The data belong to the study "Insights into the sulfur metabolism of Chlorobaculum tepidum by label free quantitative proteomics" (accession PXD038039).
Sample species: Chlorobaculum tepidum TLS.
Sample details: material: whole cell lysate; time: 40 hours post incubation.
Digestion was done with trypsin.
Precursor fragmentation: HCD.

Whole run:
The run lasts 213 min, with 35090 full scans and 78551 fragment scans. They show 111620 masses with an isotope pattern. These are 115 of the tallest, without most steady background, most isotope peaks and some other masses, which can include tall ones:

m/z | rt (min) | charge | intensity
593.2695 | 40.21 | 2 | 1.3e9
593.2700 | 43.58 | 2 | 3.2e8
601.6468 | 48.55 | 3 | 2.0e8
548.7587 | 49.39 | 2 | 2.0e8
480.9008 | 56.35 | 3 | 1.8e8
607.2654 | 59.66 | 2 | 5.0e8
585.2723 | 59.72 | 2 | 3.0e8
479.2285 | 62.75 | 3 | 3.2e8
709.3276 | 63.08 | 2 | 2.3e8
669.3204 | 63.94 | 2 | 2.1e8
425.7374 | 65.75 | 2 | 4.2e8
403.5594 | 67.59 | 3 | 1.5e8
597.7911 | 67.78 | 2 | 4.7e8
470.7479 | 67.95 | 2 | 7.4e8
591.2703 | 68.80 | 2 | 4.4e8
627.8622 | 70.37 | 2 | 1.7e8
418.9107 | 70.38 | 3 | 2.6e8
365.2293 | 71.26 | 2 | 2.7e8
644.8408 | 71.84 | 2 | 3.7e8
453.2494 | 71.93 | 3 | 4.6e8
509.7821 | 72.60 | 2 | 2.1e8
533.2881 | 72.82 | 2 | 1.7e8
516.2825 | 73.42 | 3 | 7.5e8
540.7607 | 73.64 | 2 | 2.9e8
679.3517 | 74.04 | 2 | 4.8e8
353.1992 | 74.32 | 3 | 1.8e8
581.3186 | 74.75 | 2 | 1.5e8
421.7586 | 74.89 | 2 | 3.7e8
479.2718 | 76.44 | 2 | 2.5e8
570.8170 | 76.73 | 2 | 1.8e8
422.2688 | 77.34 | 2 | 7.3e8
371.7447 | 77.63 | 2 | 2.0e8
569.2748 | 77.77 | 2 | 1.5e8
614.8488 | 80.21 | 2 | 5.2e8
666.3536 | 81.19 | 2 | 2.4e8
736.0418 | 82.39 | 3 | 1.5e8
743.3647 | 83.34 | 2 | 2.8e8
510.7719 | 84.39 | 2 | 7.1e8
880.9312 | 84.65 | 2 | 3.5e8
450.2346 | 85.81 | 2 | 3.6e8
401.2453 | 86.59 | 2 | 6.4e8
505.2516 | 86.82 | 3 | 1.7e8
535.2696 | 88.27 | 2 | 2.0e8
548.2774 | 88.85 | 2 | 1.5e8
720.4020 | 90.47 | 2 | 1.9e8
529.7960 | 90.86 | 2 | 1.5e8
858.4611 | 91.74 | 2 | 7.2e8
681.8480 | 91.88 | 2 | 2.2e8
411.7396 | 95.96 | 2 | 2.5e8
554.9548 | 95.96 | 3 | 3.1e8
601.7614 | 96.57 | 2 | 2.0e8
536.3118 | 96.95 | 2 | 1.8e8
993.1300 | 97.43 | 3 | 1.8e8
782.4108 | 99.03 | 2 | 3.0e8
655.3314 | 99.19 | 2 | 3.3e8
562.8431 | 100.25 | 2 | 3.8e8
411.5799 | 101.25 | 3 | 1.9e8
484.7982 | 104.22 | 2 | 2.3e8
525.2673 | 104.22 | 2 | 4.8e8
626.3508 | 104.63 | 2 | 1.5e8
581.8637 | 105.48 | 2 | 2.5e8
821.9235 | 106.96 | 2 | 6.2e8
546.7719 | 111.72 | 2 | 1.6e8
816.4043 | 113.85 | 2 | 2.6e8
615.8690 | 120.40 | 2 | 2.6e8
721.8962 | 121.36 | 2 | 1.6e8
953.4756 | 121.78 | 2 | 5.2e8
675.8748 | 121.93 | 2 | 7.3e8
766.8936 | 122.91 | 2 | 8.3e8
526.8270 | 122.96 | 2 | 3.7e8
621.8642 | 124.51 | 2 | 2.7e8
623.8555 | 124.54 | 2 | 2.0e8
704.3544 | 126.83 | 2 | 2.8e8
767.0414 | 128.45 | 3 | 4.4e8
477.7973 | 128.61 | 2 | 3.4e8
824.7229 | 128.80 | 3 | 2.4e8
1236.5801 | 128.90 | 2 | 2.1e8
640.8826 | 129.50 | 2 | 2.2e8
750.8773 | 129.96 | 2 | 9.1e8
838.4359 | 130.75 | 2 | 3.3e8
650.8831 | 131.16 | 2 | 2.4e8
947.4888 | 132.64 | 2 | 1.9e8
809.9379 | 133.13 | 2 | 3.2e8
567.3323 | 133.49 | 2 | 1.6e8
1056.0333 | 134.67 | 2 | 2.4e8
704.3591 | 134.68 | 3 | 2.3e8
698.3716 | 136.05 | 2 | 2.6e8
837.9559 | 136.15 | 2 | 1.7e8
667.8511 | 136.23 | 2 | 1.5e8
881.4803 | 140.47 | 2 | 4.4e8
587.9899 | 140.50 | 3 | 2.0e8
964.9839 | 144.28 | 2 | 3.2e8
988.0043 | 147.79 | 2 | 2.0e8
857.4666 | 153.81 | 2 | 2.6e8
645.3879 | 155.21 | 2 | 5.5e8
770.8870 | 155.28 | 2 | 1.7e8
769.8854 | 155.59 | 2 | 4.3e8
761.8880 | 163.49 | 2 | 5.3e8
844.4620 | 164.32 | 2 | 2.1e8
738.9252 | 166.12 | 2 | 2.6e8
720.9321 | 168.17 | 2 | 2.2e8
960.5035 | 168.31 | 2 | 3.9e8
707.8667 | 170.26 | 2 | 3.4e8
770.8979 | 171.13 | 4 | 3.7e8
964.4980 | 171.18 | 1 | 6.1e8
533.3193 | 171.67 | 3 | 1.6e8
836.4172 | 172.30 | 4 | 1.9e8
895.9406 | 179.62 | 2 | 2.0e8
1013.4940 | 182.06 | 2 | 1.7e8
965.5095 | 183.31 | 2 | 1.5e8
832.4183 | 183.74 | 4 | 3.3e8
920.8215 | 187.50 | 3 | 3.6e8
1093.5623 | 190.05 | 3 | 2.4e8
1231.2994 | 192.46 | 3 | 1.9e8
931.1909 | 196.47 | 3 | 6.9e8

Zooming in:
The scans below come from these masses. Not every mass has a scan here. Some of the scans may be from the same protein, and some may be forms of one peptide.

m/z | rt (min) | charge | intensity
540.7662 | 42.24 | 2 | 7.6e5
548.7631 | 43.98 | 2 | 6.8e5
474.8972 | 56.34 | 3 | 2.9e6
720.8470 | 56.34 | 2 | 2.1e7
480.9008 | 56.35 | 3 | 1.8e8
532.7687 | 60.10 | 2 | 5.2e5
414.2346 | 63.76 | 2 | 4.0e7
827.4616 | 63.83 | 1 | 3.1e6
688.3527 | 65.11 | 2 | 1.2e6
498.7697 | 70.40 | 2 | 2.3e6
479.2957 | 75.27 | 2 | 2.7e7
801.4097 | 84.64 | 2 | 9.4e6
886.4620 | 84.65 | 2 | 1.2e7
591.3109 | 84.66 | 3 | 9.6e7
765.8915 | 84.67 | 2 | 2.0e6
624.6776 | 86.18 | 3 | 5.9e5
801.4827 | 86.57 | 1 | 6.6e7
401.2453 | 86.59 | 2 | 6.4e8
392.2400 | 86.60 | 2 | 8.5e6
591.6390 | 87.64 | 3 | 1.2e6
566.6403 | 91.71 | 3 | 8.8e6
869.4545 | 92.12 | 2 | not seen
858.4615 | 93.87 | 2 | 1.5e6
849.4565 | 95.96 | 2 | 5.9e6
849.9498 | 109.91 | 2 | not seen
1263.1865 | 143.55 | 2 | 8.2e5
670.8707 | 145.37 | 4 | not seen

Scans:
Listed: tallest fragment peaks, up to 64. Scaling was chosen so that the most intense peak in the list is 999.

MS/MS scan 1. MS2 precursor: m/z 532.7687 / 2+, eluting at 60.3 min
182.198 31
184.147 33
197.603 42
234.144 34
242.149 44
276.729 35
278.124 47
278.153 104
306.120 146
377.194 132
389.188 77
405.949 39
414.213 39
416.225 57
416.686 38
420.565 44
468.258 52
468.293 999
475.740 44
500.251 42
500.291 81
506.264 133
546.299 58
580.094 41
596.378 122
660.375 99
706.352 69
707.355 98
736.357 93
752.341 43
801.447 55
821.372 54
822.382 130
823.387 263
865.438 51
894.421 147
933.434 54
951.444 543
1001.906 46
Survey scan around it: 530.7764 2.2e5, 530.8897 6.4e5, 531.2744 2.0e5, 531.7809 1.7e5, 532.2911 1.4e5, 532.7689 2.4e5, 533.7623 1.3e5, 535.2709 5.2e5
Likeliest peptide: IGASTEVEMK
P(correct): 99%
Competing matches: none
Source protein: Chaperonin GroEL (groEL, Q8KF02)
Marked peaks:
mz,ion
242.149,b3
278.153,y2
389.188,y3-18
506.264,y4
736.357,y6
823.387,y7
894.421,y8
933.434,y9-18
951.444,y9

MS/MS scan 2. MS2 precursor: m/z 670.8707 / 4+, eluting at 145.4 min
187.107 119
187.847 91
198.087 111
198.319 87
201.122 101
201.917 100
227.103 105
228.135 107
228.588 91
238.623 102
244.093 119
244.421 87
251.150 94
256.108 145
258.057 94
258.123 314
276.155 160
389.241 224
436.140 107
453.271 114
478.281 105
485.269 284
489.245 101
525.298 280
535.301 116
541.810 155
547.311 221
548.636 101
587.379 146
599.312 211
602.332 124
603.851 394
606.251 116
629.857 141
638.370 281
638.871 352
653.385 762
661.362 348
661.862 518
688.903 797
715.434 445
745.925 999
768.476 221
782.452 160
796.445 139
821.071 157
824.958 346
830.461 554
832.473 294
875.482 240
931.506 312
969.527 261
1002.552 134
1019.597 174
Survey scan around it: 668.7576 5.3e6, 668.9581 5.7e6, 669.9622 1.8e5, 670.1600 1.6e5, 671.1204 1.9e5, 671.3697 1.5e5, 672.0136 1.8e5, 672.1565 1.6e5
Likeliest peptide: RALEEPLRQIVANTGTTDGAVVLEK
P(correct): 99%
Competing matches: none
Source protein: Chaperonin GroEL (groEL, Q8KF02)
Marked peaks:
mz,ion
227.103,int EP
228.135,int GAV
244.093,int DGA
276.155,y2
389.241,y3
547.311,b9^2
587.379,y5
599.312,b5
603.851,b10^2
653.385,b11^2
688.903,b12^2
715.434,y7
745.925,b13^2
796.445,b14^2
824.958,b15^2
830.461,y8
875.482,b16^2
931.506,y9

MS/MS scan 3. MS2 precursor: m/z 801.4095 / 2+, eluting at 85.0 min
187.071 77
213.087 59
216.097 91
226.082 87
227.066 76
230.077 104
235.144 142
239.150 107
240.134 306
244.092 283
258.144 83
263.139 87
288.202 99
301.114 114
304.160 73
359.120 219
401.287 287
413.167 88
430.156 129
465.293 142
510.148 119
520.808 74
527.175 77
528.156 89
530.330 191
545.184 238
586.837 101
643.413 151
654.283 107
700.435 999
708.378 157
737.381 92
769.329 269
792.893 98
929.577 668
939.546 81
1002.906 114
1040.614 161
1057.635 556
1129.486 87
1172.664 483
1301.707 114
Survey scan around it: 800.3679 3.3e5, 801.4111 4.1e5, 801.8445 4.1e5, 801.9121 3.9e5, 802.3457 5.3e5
Likeliest peptide: ADNEDQKTGIEIIR
P(correct): 99%
Competing matches: none
Source protein: Chaperonin GroEL (groEL, Q8KF02)
Marked peaks:
mz,ion
187.071,b2
216.097,int NE-28
226.082,int NE-18
230.077,int DN
244.092,int NE
288.202,y2
301.114,b3
359.120,int DNE
401.287,y3
430.156,b4
465.293,y8^2
520.808,y9-17^2
527.175,b5-18
528.156,b5-17
530.330,y4
545.184,b5
586.837,y10^2
643.413,y5
700.435,y6
708.378,y12^2
792.893,precursor-17^2
929.577,y8
1040.614,y9-17
1057.635,y9
1172.664,y10
1301.707,y11

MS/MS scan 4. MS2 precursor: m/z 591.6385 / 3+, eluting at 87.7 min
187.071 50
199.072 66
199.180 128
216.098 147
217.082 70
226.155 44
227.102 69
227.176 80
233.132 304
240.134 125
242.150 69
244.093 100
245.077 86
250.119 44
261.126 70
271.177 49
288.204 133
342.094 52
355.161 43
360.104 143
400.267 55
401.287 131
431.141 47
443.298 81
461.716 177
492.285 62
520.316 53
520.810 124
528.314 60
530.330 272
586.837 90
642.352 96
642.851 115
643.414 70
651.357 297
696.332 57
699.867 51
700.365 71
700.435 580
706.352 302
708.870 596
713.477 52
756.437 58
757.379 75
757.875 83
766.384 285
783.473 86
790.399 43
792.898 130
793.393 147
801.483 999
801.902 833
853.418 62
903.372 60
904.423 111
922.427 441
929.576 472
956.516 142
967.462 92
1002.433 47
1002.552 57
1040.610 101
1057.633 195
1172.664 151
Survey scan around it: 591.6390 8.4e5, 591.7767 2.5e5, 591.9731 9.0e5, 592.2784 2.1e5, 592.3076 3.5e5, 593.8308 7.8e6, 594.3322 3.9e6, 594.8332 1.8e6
Compared with scan 3, this peptide measures about 171.09 Da heavier. Shared peaks include that scan's y3, y4, y5, y6, y8, y9, y10 and y10^2.
Likeliest peptide: AVADN[Deamidated]EDQKTGIEIIR
P(correct): 99%
Competing matches: none
Source protein: Chaperonin GroEL (groEL, Q8KF02)
Marked peaks:
mz,ion
187.071,int AD
199.180,int II-28
216.098,int DQ-28
217.082,int N[Deamidated]E-28
227.176,int II
242.150,b3
244.093,int DQ
245.077,int N[Deamidated]E
271.177,y2-17
288.204,y2
342.094,int DN[Deamidated]E-18
360.104,int DN[Deamidated]E
401.287,y3
431.141,int ADN[Deamidated]E
520.316,y9-18^2
520.810,y9-17^2
530.330,y4
586.837,y10^2
642.352,y11-18^2
642.851,y11-18^2 13C
643.414,y5
651.357,y11^2
699.867,y12-18^2
700.365,y12-18^2 13C
700.435,y6
708.870,y12^2
757.379,y13-18^2
757.875,y13-17^2
766.384,y13^2
783.473,y7-18
792.898,y14-18^2
793.393,y14-17^2
801.483,y7
801.902,y14^2
929.576,y8
1040.610,y9-17
1057.633,y9
1172.664,y10

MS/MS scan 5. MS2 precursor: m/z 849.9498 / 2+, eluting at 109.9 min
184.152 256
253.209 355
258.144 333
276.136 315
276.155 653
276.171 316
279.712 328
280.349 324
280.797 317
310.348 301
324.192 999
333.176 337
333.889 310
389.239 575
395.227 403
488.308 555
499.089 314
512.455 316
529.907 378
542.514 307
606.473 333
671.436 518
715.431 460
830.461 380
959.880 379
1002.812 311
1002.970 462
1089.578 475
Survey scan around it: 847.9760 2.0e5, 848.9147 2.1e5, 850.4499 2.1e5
Relative to scan 2, the neutral mass is about 981.57 Da lighter. The peaks in common include that scan's y2, y3, y7 and y8.
Likeliest peptide: [Gln->pyro-Glu]-QIVANTGTTDGAVVLEK
P(correct): 99%
Competing matches: none
Source protein: Chaperonin GroEL (groEL, Q8KF02)
Marked peaks:
mz,ion
258.144,y2-18
276.155,y2
324.192,b3
389.239,y3
395.227,b4
488.308,y4
715.431,y7
830.461,y8
1089.578,y11

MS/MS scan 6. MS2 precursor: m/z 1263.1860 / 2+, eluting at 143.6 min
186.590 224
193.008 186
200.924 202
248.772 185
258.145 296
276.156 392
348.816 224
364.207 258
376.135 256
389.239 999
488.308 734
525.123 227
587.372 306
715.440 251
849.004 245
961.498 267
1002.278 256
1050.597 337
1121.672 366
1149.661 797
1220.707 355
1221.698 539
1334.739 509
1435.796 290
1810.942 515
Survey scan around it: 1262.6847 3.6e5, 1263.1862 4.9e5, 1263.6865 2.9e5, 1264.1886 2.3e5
Likeliest peptide: ALEEPLRQIVANTGTTDGAVVLEK as its M+1 isotope
P(correct): 90%
Competing matches: none
Source protein: Chaperonin GroEL (groEL, Q8KF02)
Marked peaks:
mz,ion
258.145,y2-18
276.156,y2
389.239,y3
488.308,y4
587.372,y5
715.440,y7
1050.597,b9
1121.672,a10
1149.661,b10
1220.707,b11
1334.739,b12
1435.796,b13

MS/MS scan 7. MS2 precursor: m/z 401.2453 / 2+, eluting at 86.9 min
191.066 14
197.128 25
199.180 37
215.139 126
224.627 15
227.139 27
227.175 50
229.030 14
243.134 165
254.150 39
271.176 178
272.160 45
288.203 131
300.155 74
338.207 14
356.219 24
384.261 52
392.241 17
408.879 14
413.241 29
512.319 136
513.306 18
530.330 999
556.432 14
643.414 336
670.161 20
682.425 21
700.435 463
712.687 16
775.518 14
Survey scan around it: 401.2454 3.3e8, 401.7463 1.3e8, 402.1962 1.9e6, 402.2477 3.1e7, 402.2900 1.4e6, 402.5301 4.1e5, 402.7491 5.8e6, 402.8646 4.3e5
Against scan 3, this peptide measures about 800.33 Da lighter. Shared peaks include scan 3's y2, y4, y5 and y6.
Likeliest peptide: TGIEIIR
P(correct): 99%
Competing matches: none
Source protein: Chaperonin GroEL (groEL, Q8KF02)
Marked peaks:
mz,ion
199.180,int II-28
215.139,int IE-28
227.175,int II
243.134,int IE
254.150,b3-18
271.176,y2-17
272.160,b3
288.203,y2
300.155,int GIE
338.207,int IEI-18
356.219,int IEI
384.261,y3-17
392.241,precursor-18^2
413.241,int GIEI
512.319,y4-18
513.306,y4-17
530.330,y4
643.414,y5
682.425,y6-18
700.435,y6

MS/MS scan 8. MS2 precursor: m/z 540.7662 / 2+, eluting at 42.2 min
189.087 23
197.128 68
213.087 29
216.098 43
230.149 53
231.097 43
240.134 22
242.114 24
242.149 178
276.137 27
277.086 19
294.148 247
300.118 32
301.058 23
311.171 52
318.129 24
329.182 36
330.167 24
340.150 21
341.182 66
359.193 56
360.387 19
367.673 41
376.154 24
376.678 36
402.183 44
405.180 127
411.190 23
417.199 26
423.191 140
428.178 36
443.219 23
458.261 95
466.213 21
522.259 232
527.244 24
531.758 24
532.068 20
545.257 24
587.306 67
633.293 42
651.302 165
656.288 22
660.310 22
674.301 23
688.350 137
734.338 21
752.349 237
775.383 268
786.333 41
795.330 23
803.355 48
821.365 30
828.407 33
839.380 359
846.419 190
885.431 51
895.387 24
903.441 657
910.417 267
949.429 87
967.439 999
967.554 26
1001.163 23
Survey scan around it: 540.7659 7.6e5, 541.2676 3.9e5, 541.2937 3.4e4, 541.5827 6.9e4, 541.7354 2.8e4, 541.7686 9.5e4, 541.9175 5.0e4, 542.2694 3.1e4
Compared with scan 1, the neutral mass is about 16.00 Da heavier. Shared peaks include scan 1's b3. Moved by the same mass: that scan's y2 to 294.148, y4 to 522.259, y6 to 752.349, y7 to 839.380, y8 to 910.417.
Likeliest peptide: IGASTEVEM[Oxidation]K
P(correct): 99%
Competing matches: none
Source protein: Chaperonin GroEL (groEL, Q8KF02)
Marked peaks:
mz,ion
189.087,int ST
213.087,int TE-18
216.098,int GAS
230.149,y2-64
231.097,int TE
242.149,b3
276.137,y2-18
277.086,int EM[Oxidation]
294.148,y2
300.118,int STE-18
311.171,b4-18
318.129,int STE
329.182,b4
330.167,int TEV
359.193,y3-64
367.673,y6-18^2
376.154,int VEM[Oxidation]
376.678,y6^2
405.180,y3-18
411.190,y7-18^2
417.199,int STEV
423.191,y3
458.261,y4-64
522.259,y4
531.758,precursor-18^2
587.306,y5-64
633.293,y5-18
651.302,y5
688.350,y6-64
734.338,y6-18
752.349,y6
775.383,y7-64
821.365,y7-18
839.380,y7
846.419,y8-64
903.441,y9-64
910.417,y8
949.429,y9-18
967.439,y9

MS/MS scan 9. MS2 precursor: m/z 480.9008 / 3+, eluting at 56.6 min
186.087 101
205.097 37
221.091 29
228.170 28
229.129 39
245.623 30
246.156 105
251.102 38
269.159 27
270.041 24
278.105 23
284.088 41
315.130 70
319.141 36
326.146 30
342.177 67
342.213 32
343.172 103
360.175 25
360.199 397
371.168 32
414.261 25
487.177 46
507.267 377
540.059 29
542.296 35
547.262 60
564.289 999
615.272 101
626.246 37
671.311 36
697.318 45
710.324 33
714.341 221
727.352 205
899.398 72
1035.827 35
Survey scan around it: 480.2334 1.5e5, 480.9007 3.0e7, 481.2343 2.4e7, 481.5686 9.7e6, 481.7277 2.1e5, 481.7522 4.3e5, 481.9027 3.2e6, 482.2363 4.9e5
Likeliest peptide: VKNAEGDYGFNAR
P(correct): 99%
Competing matches: none
Source protein: Chaperonin GroEL (groEL, Q8KF02)
Marked peaks:
mz,ion
186.087,int NA
205.097,int GF
221.091,int YG
228.170,b2
229.129,y2-17
245.623,y4-17^2
246.156,y2
315.130,int NAE
319.141,int GFN
342.213,b3
343.172,y3-17
360.199,y3
507.267,y4
542.296,b5
547.262,y5-17
564.289,y5
671.311,y12^2
697.318,b7-17
710.324,y6-17
714.341,b7
727.352,y6
899.398,y8

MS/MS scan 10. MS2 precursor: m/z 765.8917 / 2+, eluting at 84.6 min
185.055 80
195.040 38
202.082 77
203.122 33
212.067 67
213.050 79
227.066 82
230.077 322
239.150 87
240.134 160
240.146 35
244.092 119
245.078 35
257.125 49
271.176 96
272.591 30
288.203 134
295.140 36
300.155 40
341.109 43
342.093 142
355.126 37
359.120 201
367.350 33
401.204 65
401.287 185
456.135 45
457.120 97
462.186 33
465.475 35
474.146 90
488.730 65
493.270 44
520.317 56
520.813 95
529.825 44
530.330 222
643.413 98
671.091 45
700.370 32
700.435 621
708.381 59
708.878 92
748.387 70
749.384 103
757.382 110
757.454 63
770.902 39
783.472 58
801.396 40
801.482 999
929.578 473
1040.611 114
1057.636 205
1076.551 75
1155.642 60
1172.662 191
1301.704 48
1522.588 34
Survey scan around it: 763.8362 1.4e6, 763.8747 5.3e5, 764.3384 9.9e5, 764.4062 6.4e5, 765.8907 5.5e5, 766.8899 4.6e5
Relative to scan 3, the neutral mass is about 71.04 Da lighter. The two peak together, so the shorter may have broken off the longer in the ion source. The peaks in common include that scan's y4, y5, y6, y8, y9, y10, y11 and y12^2. Shifted by that mass: that scan's b3 to 230.077 (b2 here), b4 to 359.120 (b3 here), b5 to 474.146 (b4 here).
Likeliest peptide: DNEDQKTGIEIIR
P(correct): 99%
Competing matches: none
Source protein: Chaperonin GroEL (groEL, Q8KF02)
Marked peaks:
mz,ion
202.082,a2
212.067,b2-18
213.050,b2-17
227.066,int ED-18
230.077,b2
244.092,int NE
245.078,int ED
271.176,y2-17
288.203,y2
300.155,int GIE
341.109,b3-18
342.093,b3-17
359.120,b3
401.204,int TGIE
401.287,y3
456.135,b4-18
457.120,b4-17
474.146,b4
520.317,y9-18^2
520.813,y9-17^2
530.330,y4
643.413,y5
700.435,y6
708.381,y12^2
708.878,y12^2 13C
757.382,precursor-17^2
783.472,y7-18
801.482,y7
929.578,y8
1040.611,y9-17
1057.636,y9
1155.642,y10-17
1172.662,y10
1301.704,y11

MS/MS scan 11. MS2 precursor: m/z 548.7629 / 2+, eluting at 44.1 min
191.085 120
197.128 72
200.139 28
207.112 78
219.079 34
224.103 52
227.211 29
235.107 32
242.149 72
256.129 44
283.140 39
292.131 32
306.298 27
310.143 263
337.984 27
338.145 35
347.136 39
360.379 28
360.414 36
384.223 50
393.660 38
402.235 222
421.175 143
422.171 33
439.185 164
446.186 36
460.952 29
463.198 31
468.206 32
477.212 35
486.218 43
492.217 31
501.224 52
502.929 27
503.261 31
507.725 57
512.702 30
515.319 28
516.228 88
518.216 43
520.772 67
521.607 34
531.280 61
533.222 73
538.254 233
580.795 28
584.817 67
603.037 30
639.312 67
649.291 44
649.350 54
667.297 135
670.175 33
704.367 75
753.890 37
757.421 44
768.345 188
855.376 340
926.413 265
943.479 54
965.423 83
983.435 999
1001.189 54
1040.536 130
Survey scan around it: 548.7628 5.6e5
Relative to scan 1, the neutral mass is about 31.99 Da heavier. Shared peaks include that scan's b3. Moved by the same mass: that scan's y2 to 310.143, y4 to 538.254, y6 to 768.345, y7 to 855.376, y8 to 926.413.
Likeliest peptide: IGASTEVEM[Dioxidation]K
P(correct): 90%
Competing matches: none
Source protein: Chaperonin GroEL (groEL, Q8KF02)
Marked peaks:
mz,ion
242.149,b3
292.131,y2-18
310.143,y2
421.175,y3-18
439.185,y3
492.217,y9^2
538.254,y4
649.291,y5-18
667.297,y5
768.345,y6
855.376,y7
926.413,y8
965.423,y9-18
983.435,y9

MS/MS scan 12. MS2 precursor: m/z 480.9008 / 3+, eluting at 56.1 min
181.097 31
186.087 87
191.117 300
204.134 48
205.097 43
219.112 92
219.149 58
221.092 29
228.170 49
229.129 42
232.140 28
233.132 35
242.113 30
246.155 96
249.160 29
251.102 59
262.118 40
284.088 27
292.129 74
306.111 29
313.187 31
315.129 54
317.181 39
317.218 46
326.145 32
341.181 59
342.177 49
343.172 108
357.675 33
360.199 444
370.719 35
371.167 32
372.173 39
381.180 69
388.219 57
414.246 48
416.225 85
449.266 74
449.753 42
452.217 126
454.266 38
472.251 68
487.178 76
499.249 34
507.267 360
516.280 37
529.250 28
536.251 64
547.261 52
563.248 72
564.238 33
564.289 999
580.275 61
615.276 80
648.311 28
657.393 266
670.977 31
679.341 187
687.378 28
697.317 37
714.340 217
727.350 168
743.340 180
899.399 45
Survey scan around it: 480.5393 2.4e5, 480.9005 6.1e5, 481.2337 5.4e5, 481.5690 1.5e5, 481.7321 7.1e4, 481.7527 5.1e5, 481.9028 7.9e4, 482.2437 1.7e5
The same precursor as scan 9. Recurring here: scan 9's b2, b7, y2, y3, y4, y5, y6 and y8.
Likeliest peptide: VKNAEGDYGFNAR
P(correct): 99%
Competing matches: none
Source protein: Chaperonin GroEL (groEL, Q8KF02)
Marked peaks:
mz,ion
186.087,int NA
205.097,int GF
221.092,int YG
228.170,b2
229.129,y2-17
246.155,y2
262.118,int FN
315.129,int NAE
343.172,y3-17
357.675,b7^2
360.199,y3
507.267,y4
547.261,y5-17
564.289,y5
697.317,b7-17
714.340,b7
727.350,y6
899.399,y8
Further peaks fit a co-eluting peptide: AFYQASM[Oxidation]K (2+), giving b2 219.112, y3 381.180, y4 452.217, y5 580.275, y6 743.340

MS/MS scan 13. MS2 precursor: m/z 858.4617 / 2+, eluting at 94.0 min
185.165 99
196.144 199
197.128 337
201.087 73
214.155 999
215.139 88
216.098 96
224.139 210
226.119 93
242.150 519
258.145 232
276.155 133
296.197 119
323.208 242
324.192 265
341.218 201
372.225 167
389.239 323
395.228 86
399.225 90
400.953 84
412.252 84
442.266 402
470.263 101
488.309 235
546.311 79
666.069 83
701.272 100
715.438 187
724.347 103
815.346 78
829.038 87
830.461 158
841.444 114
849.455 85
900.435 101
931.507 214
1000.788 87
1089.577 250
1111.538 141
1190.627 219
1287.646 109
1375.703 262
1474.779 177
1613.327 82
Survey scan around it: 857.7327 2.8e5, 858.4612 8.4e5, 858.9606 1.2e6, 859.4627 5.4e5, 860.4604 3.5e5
Relative to scan 5, this peptide measures about 17.02 Da heavier. Recurring here: that scan's y2, y3, y4, y7, y8 and y11. Shifted by that mass: that scan's b3 to 341.218, b4 to 412.252.
Likeliest peptide: QIVANTGTTDGAVVLEK
P(correct): 99%
Competing matches: none
Source protein: Chaperonin GroEL (groEL, Q8KF02)
Marked peaks:
mz,ion
214.155,a2
216.098,int NT
224.139,b2-18
242.150,b2
258.145,y2-18
276.155,y2
323.208,b3-18
324.192,b3-17
341.218,b3
389.239,y3
395.228,b4-17
412.252,b4
488.309,y4
715.438,y7
830.461,y8
849.455,precursor-18^2
931.507,y9
1089.577,y11
1111.538,b12-18
1190.627,y12
1287.646,y13-17
1375.703,y14
1474.779,y15

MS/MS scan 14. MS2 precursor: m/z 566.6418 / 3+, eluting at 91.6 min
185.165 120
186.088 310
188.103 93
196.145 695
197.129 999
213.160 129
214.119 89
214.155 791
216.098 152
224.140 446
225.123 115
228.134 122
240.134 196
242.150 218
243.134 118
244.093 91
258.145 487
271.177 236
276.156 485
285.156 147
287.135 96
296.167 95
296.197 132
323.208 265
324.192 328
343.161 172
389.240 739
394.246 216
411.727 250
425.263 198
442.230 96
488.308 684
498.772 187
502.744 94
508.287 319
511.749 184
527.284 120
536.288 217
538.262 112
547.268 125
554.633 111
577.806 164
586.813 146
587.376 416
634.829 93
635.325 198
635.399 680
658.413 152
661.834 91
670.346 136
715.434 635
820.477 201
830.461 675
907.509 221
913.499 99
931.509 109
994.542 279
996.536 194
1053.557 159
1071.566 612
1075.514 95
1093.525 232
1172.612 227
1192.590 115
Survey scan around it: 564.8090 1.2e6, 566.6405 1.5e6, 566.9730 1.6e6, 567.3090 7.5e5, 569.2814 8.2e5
Relative to scan 13, the neutral mass is about 18.01 Da lighter. Shared peaks include scan 13's b2, y2, y3, y4, y7, y8 and y9. Moved by the same mass: that scan's y11 to 1071.566, y12 to 1172.612.
Likeliest peptide: QIVANTGT[Dehydrated]TDGAVVLEK
P(correct): 75%
Competing matches: QIVANTGTT[Dehydrated]DGAVVLEK, 15%
These differ only in where the modification sits.
Source protein: Chaperonin GroEL (groEL, Q8KF02)
Marked peaks (first sequence):
mz,ion
185.165,int IV-28
186.088,int AN
188.103,int NT-28
213.160,int IV
214.155,a2
216.098,int NT
224.140,b2-18
225.123,b2-17
228.134,int GAV
242.150,b2
243.134,int LE
244.093,int DGA
258.145,y2-18
276.156,y2
285.156,int VAN
287.135,int ANT
323.208,b3-18
324.192,b3-17
343.161,int TGT[Dehydrated]T
389.240,y3
394.246,b4-18
488.308,y4
498.772,y10-18^2
508.287,b5-18
527.284,y11-18^2
536.288,y11^2
577.806,y12-18^2
586.813,y12^2
587.376,y5
634.829,y13-18^2
635.325,y13-17^2
658.413,y6
670.346,y14-18^2
715.434,y7
830.461,y8
913.499,y9-18
931.509,y9
996.536,y10-18
1053.557,y11-18
1071.566,y11
1093.525,b12-18
1172.612,y12
1192.590,b13-18

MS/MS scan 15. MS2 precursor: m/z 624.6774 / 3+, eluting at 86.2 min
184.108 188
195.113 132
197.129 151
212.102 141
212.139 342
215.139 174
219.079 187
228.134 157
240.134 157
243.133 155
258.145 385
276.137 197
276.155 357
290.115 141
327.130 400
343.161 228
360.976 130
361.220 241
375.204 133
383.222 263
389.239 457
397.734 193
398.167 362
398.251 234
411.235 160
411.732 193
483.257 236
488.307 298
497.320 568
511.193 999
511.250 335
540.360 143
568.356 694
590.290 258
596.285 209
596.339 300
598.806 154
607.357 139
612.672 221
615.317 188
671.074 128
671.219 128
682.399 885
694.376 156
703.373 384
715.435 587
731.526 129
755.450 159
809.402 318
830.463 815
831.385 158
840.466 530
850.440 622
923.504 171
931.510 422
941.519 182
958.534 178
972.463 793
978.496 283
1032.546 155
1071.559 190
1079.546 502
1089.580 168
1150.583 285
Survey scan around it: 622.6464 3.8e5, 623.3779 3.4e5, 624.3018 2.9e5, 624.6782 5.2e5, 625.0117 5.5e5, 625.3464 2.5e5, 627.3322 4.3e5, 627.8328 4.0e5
Against scan 13, this peptide measures about 156.10 Da heavier. Shared peaks include that scan's y2, y3, y4, y7, y8, y9 and y11. Moved by the same mass: scan 13's b2 to 398.251 (b3 here), b3 to 497.320 (b4 here), b4 to 568.356 (b5 here).
Likeliest peptide: RQIVANTGTTDGAVVLEK
P(correct): 99%
Competing matches: none
Source protein: Chaperonin GroEL (groEL, Q8KF02)
Marked peaks:
mz,ion
215.139,int LE-28
228.134,int GAV
243.133,int LE
258.145,y2-18
276.155,y2
343.161,int DGAV
383.222,b7-18^2
389.239,y3
398.251,b3
411.732,b8-18^2
488.307,y4
497.320,b4
540.360,a5
568.356,b5
598.806,b12-18^2
682.399,b6
715.435,y7
830.463,y8
840.466,b8
923.504,b9-18
931.510,y9
941.519,b9
1071.559,y11-18
1089.580,y11

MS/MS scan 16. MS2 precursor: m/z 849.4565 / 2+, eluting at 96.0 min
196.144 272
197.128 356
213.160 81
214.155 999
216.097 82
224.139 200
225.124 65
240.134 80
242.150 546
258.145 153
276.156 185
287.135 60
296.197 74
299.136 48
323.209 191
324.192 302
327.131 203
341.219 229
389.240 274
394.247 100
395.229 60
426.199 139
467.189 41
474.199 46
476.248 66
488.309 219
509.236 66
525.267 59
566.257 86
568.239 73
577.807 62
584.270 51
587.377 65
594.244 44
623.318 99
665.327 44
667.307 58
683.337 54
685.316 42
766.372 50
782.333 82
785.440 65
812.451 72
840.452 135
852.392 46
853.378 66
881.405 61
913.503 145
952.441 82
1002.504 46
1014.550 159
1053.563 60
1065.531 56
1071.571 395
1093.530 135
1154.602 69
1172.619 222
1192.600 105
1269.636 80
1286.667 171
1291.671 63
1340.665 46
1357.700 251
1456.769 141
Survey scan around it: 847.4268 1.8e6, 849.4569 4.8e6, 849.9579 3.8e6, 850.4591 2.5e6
Against scan 13, the neutral mass is about 18.01 Da lighter. Shared peaks include scan 13's b2, b3, y2, y3 and y4. Shifted by that mass: that scan's y8 to 812.451, y9 to 913.503, y11 to 1071.571, y12 to 1172.619, y14 to 1357.700.
Likeliest peptide: QIVANTGTTD[Dehydrated]GAVVLEK
P(correct): 80%
Competing matches: QIVANTGTT[Dehydrated]DGAVVLEK, 5%; none of these, 15%
These differ only in where the modification sits.
Source protein: Chaperonin GroEL (groEL, Q8KF02)
Marked peaks (first sequence):
mz,ion
213.160,int IV
214.155,a2
216.097,int NT
224.139,b2-18
225.124,b2-17
242.150,b2
258.145,y2-18
276.156,y2
287.135,int ANT
323.209,b3-18
324.192,b3-17
327.131,int TD[Dehydrated]GA
341.219,b3
389.240,y3
394.247,b4-18
395.229,b4-17
488.309,y4
577.807,y12-18^2
587.377,y5
812.451,y8
840.452,precursor-18^2
913.503,y9
1014.550,y10
1053.563,y11-18
1071.571,y11
1093.530,b12-18
1154.602,y12-18
1172.619,y12
1192.600,b13-18
1269.636,y13-17
1286.667,y13
1291.671,b14-18
1340.665,y14-17
1357.700,y14
1456.769,y15

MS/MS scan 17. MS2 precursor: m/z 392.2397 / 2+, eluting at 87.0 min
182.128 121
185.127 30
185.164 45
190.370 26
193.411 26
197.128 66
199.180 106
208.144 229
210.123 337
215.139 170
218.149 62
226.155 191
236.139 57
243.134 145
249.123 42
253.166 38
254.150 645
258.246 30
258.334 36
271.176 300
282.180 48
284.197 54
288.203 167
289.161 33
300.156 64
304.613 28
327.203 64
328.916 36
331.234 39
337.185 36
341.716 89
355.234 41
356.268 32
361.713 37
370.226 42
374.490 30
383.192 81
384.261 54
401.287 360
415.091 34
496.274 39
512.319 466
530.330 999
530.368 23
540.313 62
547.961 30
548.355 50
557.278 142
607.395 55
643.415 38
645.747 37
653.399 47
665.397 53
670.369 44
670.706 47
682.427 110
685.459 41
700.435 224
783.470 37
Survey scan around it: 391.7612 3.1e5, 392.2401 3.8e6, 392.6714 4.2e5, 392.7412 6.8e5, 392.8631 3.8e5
Relative to scan 7, this peptide measures about 18.01 Da lighter. Shared peaks include scan 7's y2, y4, y5 and y6. Shifted by that mass: scan 7's b3 to 254.150.
Likeliest peptide: T[Dehydrated]GIEIIR
P(correct): 85%
Competing matches: none of these, 15%
Source protein: Chaperonin GroEL (groEL, Q8KF02)
Marked peaks:
mz,ion
215.139,int IE-28
226.155,a3
236.139,b3-18
243.134,int IE
254.150,b3
271.176,y2-17
288.203,y2
300.156,int GIE
341.716,y6-18^2
383.192,b4
384.261,y3-17
401.287,y3
496.274,b5
512.319,y4-18
530.330,y4
643.415,y5
682.427,y6-18
700.435,y6
783.470,precursor

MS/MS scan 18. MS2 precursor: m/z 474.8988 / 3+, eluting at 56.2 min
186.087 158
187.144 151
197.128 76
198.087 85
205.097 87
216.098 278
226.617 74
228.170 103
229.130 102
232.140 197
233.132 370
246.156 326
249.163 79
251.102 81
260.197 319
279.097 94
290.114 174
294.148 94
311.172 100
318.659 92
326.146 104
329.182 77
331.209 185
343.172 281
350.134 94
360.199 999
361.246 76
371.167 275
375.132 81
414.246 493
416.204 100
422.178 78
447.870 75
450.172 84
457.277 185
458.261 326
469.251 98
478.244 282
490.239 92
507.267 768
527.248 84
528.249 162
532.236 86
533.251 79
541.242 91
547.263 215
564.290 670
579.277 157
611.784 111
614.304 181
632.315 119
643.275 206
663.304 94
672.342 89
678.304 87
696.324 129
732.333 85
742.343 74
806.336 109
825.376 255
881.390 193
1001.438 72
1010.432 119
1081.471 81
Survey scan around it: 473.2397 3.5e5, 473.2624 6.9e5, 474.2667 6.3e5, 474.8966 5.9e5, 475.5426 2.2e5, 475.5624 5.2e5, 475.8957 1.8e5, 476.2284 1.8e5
Compared with scan 9, the neutral mass is about 18.01 Da lighter. Recurring here: that scan's b2, y2, y3, y4 and y5. Moved by the same mass: scan 9's y8 to 881.390.
Likeliest peptide: VKNAEGD[Dehydrated]YGFNAR
P(correct): 80%
Competing matches: none of these, 20%
Source protein: Chaperonin GroEL (groEL, Q8KF02), if the peptide is right
Marked peaks:
mz,ion
228.170,b2
229.130,y2-17
246.156,y2
343.172,y3-17
360.199,y3
375.132,int GD[Dehydrated]YG
490.239,y4-17
507.267,y4
541.242,y10^2
547.263,y5-17
564.290,y5
881.390,y8
1010.432,y9
1081.471,y10

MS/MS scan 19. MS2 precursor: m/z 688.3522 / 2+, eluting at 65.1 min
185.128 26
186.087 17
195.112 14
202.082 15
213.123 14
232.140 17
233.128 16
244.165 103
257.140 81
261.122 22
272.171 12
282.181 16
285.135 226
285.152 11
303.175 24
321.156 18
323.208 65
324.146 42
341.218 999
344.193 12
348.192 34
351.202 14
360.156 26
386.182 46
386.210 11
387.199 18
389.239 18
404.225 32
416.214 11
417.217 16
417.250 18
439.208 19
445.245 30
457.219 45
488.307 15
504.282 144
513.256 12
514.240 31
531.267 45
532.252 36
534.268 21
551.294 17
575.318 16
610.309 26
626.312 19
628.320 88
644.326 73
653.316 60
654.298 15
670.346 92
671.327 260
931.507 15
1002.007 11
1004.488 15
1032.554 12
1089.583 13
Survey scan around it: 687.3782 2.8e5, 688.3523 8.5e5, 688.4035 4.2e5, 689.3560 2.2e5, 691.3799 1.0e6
Compared with scan 13, the neutral mass is about 340.22 Da lighter. Shared peaks include scan 13's y3, y4, y9 and y11.
Likeliest peptide: ANTGTTDGAVVLEK
P(correct): 70%
Competing matches: none of these, 30%
Source protein: Chaperonin GroEL (groEL, Q8KF02), if the peptide is right
Marked peaks:
mz,ion
186.087,b2
389.239,y3
488.307,y4
644.326,y13-17^2
931.507,y9
1032.554,y10
1089.583,y11

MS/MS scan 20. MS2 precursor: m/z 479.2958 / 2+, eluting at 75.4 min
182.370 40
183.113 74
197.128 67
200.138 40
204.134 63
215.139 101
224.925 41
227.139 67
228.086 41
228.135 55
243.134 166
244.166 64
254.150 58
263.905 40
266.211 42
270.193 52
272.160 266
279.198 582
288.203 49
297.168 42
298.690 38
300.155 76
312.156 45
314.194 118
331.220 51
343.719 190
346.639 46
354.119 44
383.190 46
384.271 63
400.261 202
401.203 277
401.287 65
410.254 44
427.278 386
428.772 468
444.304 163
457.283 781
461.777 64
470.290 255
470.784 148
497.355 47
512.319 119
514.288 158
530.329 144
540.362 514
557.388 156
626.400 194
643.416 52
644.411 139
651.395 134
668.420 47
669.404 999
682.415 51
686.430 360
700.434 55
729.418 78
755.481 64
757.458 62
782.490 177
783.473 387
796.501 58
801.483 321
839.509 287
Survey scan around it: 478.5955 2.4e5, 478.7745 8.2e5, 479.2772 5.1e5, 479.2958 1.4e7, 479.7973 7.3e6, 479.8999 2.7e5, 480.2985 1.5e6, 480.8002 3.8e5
Against scan 7, the neutral mass is about 156.10 Da heavier. Recurring here: scan 7's b3. Shifted by that mass: scan 7's y2 to 444.304 (y3 here), y4 to 686.430 (y5 here).
Likeliest peptide: TGIEIIRR
P(correct): 99%
Competing matches: none
Source protein: Chaperonin GroEL (groEL, Q8KF02)
Marked peaks:
mz,ion
215.139,int IE-28
243.134,int IE
244.166,a3
254.150,b3-18
270.193,int IR
272.160,b3
279.198,y4^2
300.155,int GIE
314.194,y2-17
331.220,y2
343.719,y5^2
383.190,b4-18
400.261,y6^2
401.203,b4
427.278,y3-17
428.772,y7^2
444.304,y3
470.290,precursor-18^2
470.784,precursor-17^2
512.319,int EIIR
514.288,b5
540.362,y4-17
557.388,y4
668.420,y5-18
669.404,y5-17
686.430,y5
755.481,a7
782.490,y6-17
783.473,b7
839.509,y7-17

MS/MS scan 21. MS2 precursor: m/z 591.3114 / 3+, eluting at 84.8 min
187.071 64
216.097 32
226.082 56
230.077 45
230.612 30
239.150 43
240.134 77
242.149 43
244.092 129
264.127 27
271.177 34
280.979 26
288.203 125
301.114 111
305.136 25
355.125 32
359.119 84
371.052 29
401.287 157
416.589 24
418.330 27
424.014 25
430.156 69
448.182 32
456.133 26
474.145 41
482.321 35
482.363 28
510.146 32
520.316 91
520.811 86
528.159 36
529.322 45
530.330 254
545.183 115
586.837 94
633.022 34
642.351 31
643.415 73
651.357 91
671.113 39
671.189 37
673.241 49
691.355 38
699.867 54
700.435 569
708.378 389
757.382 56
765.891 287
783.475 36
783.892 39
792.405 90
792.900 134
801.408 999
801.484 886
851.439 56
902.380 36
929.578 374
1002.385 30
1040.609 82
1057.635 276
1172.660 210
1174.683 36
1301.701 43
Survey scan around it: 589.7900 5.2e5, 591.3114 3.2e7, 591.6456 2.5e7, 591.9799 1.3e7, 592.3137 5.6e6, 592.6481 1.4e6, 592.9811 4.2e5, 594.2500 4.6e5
Compared with scan 4, this peptide measures about 0.98 Da lighter. The peaks in common include scan 4's y5, y6, y7, y8, y9, y10, y10^2 and y11^2. Moved by the same mass, divided by the ion's charge: scan 4's y12^2 to 708.378, y13^2 to 765.891, y14^2 to 801.408.
Likeliest peptide: AVADNEDQKTGIEIIR
P(correct): 99%
Competing matches: none
Source protein: Chaperonin GroEL (groEL, Q8KF02)
Marked peaks:
mz,ion
187.071,int AD
216.097,int NE-28
226.082,int NE-18
230.077,int DN
242.149,b3
244.092,int NE
271.177,y2-17
288.203,y2
301.114,int ADN
359.119,int DNE
401.287,y3
430.156,int ADNE
474.145,int DNED
520.316,y9-18^2
520.811,y9-17^2
529.322,y9^2
530.330,y4
586.837,y10^2
642.351,y11-18^2
643.415,y5
651.357,y11^2
699.867,y12-17^2
700.435,y6
708.378,y12^2
757.382,y13-17^2
765.891,y13^2
783.475,y7-18
792.405,y14-18^2
792.900,y14-17^2
801.408,y14^2
801.484,y7
929.578,y8
1040.609,y9-17
1057.635,y9
1172.660,y10
1301.701,y11

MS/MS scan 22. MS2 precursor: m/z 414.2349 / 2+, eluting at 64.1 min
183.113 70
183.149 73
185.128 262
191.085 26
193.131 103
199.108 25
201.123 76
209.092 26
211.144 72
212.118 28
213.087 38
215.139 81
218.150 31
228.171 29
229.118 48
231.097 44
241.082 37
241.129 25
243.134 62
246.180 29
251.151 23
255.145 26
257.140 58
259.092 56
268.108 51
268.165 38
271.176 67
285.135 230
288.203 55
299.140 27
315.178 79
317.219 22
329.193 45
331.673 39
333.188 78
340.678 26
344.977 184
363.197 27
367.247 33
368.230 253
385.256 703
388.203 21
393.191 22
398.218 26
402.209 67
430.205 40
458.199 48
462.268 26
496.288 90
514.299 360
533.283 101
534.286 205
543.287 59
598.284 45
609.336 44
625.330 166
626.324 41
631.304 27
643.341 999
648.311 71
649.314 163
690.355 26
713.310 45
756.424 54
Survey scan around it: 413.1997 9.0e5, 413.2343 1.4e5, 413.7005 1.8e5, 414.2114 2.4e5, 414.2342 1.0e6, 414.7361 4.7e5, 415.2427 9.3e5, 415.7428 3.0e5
Likeliest peptide: ALEEPLR
P(correct): 99%
Competing matches: none
Source protein: Chaperonin GroEL (groEL, Q8KF02)
Marked peaks:
mz,ion
183.149,int PL-28
185.128,b2
211.144,int PL
215.139,int LE-28
231.097,int EE-28
241.082,int EE-18
243.134,int LE
259.092,int EE
271.176,y2-17
288.203,y2
367.247,y3-18
368.230,y3-17
385.256,y3
496.288,y4-18
514.299,y4
625.330,y5-18
643.341,y5
756.424,y6

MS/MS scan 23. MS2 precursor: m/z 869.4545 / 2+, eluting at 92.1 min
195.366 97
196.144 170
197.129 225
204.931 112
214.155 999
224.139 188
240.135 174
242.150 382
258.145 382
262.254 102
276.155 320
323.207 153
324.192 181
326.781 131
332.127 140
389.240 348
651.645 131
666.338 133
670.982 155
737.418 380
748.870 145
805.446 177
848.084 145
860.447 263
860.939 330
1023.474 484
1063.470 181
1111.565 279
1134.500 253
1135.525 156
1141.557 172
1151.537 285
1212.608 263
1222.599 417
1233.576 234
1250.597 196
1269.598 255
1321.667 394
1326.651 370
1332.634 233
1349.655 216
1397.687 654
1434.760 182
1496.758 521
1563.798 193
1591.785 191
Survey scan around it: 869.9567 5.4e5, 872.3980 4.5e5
Compared with scan 13, the neutral mass is about 21.99 Da heavier. Recurring here: scan 13's b2, y2 and y3. Moved by the same mass: scan 13's y11 to 1111.565, y12 to 1212.608, y14 to 1397.687, y15 to 1496.758.
Likeliest peptide: QIVANTGTTDGAVVLEK, carrying a sodium ion in place of a proton (+21.982 Da) at an undetermined site
P(correct): 90%
Competing matches: none
Source protein: Chaperonin GroEL (groEL, Q8KF02)
Marked peaks:
mz,ion
214.155,a2
224.139,b2-18
242.150,b2
258.145,y2-18
276.155,y2
323.207,b3-18
324.192,b3-17
389.240,y3
860.447,precursor-18^2
860.939,precursor-17^2
1023.474,b10
1063.470,b11-17
1111.565,y11
1134.500,b12-17
1151.537,b12
1212.608,y12
1222.599,a13
1233.576,b13-17
1250.597,b13
1321.667,a14
1326.651,y13
1332.634,b14-17
1349.655,b14
1397.687,y14
1496.758,y15
1563.798,a16
1591.785,b16

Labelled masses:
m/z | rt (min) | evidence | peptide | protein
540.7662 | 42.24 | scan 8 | IGASTEVEM[Oxidation]K | groEL
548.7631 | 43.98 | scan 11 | IGASTEVEM[Dioxidation]K | groEL
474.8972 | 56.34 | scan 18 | VKNAEGD[Dehydrated]YGFNAR (uncertain) | groEL, if the peptide is right
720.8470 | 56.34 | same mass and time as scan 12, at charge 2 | VKNAEGDYGFNAR | groEL
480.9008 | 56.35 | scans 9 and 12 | VKNAEGDYGFNAR | groEL
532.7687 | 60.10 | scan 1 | IGASTEVEMK | groEL
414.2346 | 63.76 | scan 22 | ALEEPLR | groEL
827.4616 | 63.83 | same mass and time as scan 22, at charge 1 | ALEEPLR | groEL
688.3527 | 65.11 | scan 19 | ANTGTTDGAVVLEK (uncertain) | groEL, if the peptide is right
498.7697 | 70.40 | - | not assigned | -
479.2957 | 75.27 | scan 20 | TGIEIIRR | groEL
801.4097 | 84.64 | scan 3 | ADNEDQKTGIEIIR | groEL
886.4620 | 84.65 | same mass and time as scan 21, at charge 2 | AVADNEDQKTGIEIIR | groEL
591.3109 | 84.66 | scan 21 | AVADNEDQKTGIEIIR | groEL
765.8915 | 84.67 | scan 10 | DNEDQKTGIEIIR | groEL
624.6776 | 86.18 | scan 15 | RQIVANTGTTDGAVVLEK | groEL
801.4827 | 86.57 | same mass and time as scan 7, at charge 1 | TGIEIIR | groEL
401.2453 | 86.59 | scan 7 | TGIEIIR | groEL
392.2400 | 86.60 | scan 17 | T[Dehydrated]GIEIIR | groEL
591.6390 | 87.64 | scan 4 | AVADN[Deamidated]EDQKTGIEIIR | groEL
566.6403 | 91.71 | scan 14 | QIVANTGT[Dehydrated]TDGAVVLEK (site uncertain) | groEL
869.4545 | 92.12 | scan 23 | QIVANTGTTDGAVVLEK, carrying a sodium ion in place of a proton (+21.982 Da) at an undetermined site | groEL
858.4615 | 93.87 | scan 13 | QIVANTGTTDGAVVLEK | groEL
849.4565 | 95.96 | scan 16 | QIVANTGTTD[Dehydrated]GAVVLEK (site uncertain) | groEL
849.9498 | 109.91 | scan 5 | [Gln->pyro-Glu]-QIVANTGTTDGAVVLEK | groEL
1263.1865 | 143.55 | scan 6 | ALEEPLRQIVANTGTTDGAVVLEK as its M+1 isotope | groEL
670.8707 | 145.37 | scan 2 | RALEEPLRQIVANTGTTDGAVVLEK | groEL

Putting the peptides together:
- Scans 1, 2, 3, 4, 5, 6, 7, 8, 9, 10, 11, 12, 13, 14, 15, 16, 17, 20, 21, 22 and 23: 12 peptides of Chaperonin GroEL (groEL, Q8KF02). These scans cover residues 381-390 and 429-482 of its 545 residues. Scans 18 and 19 may belong here too.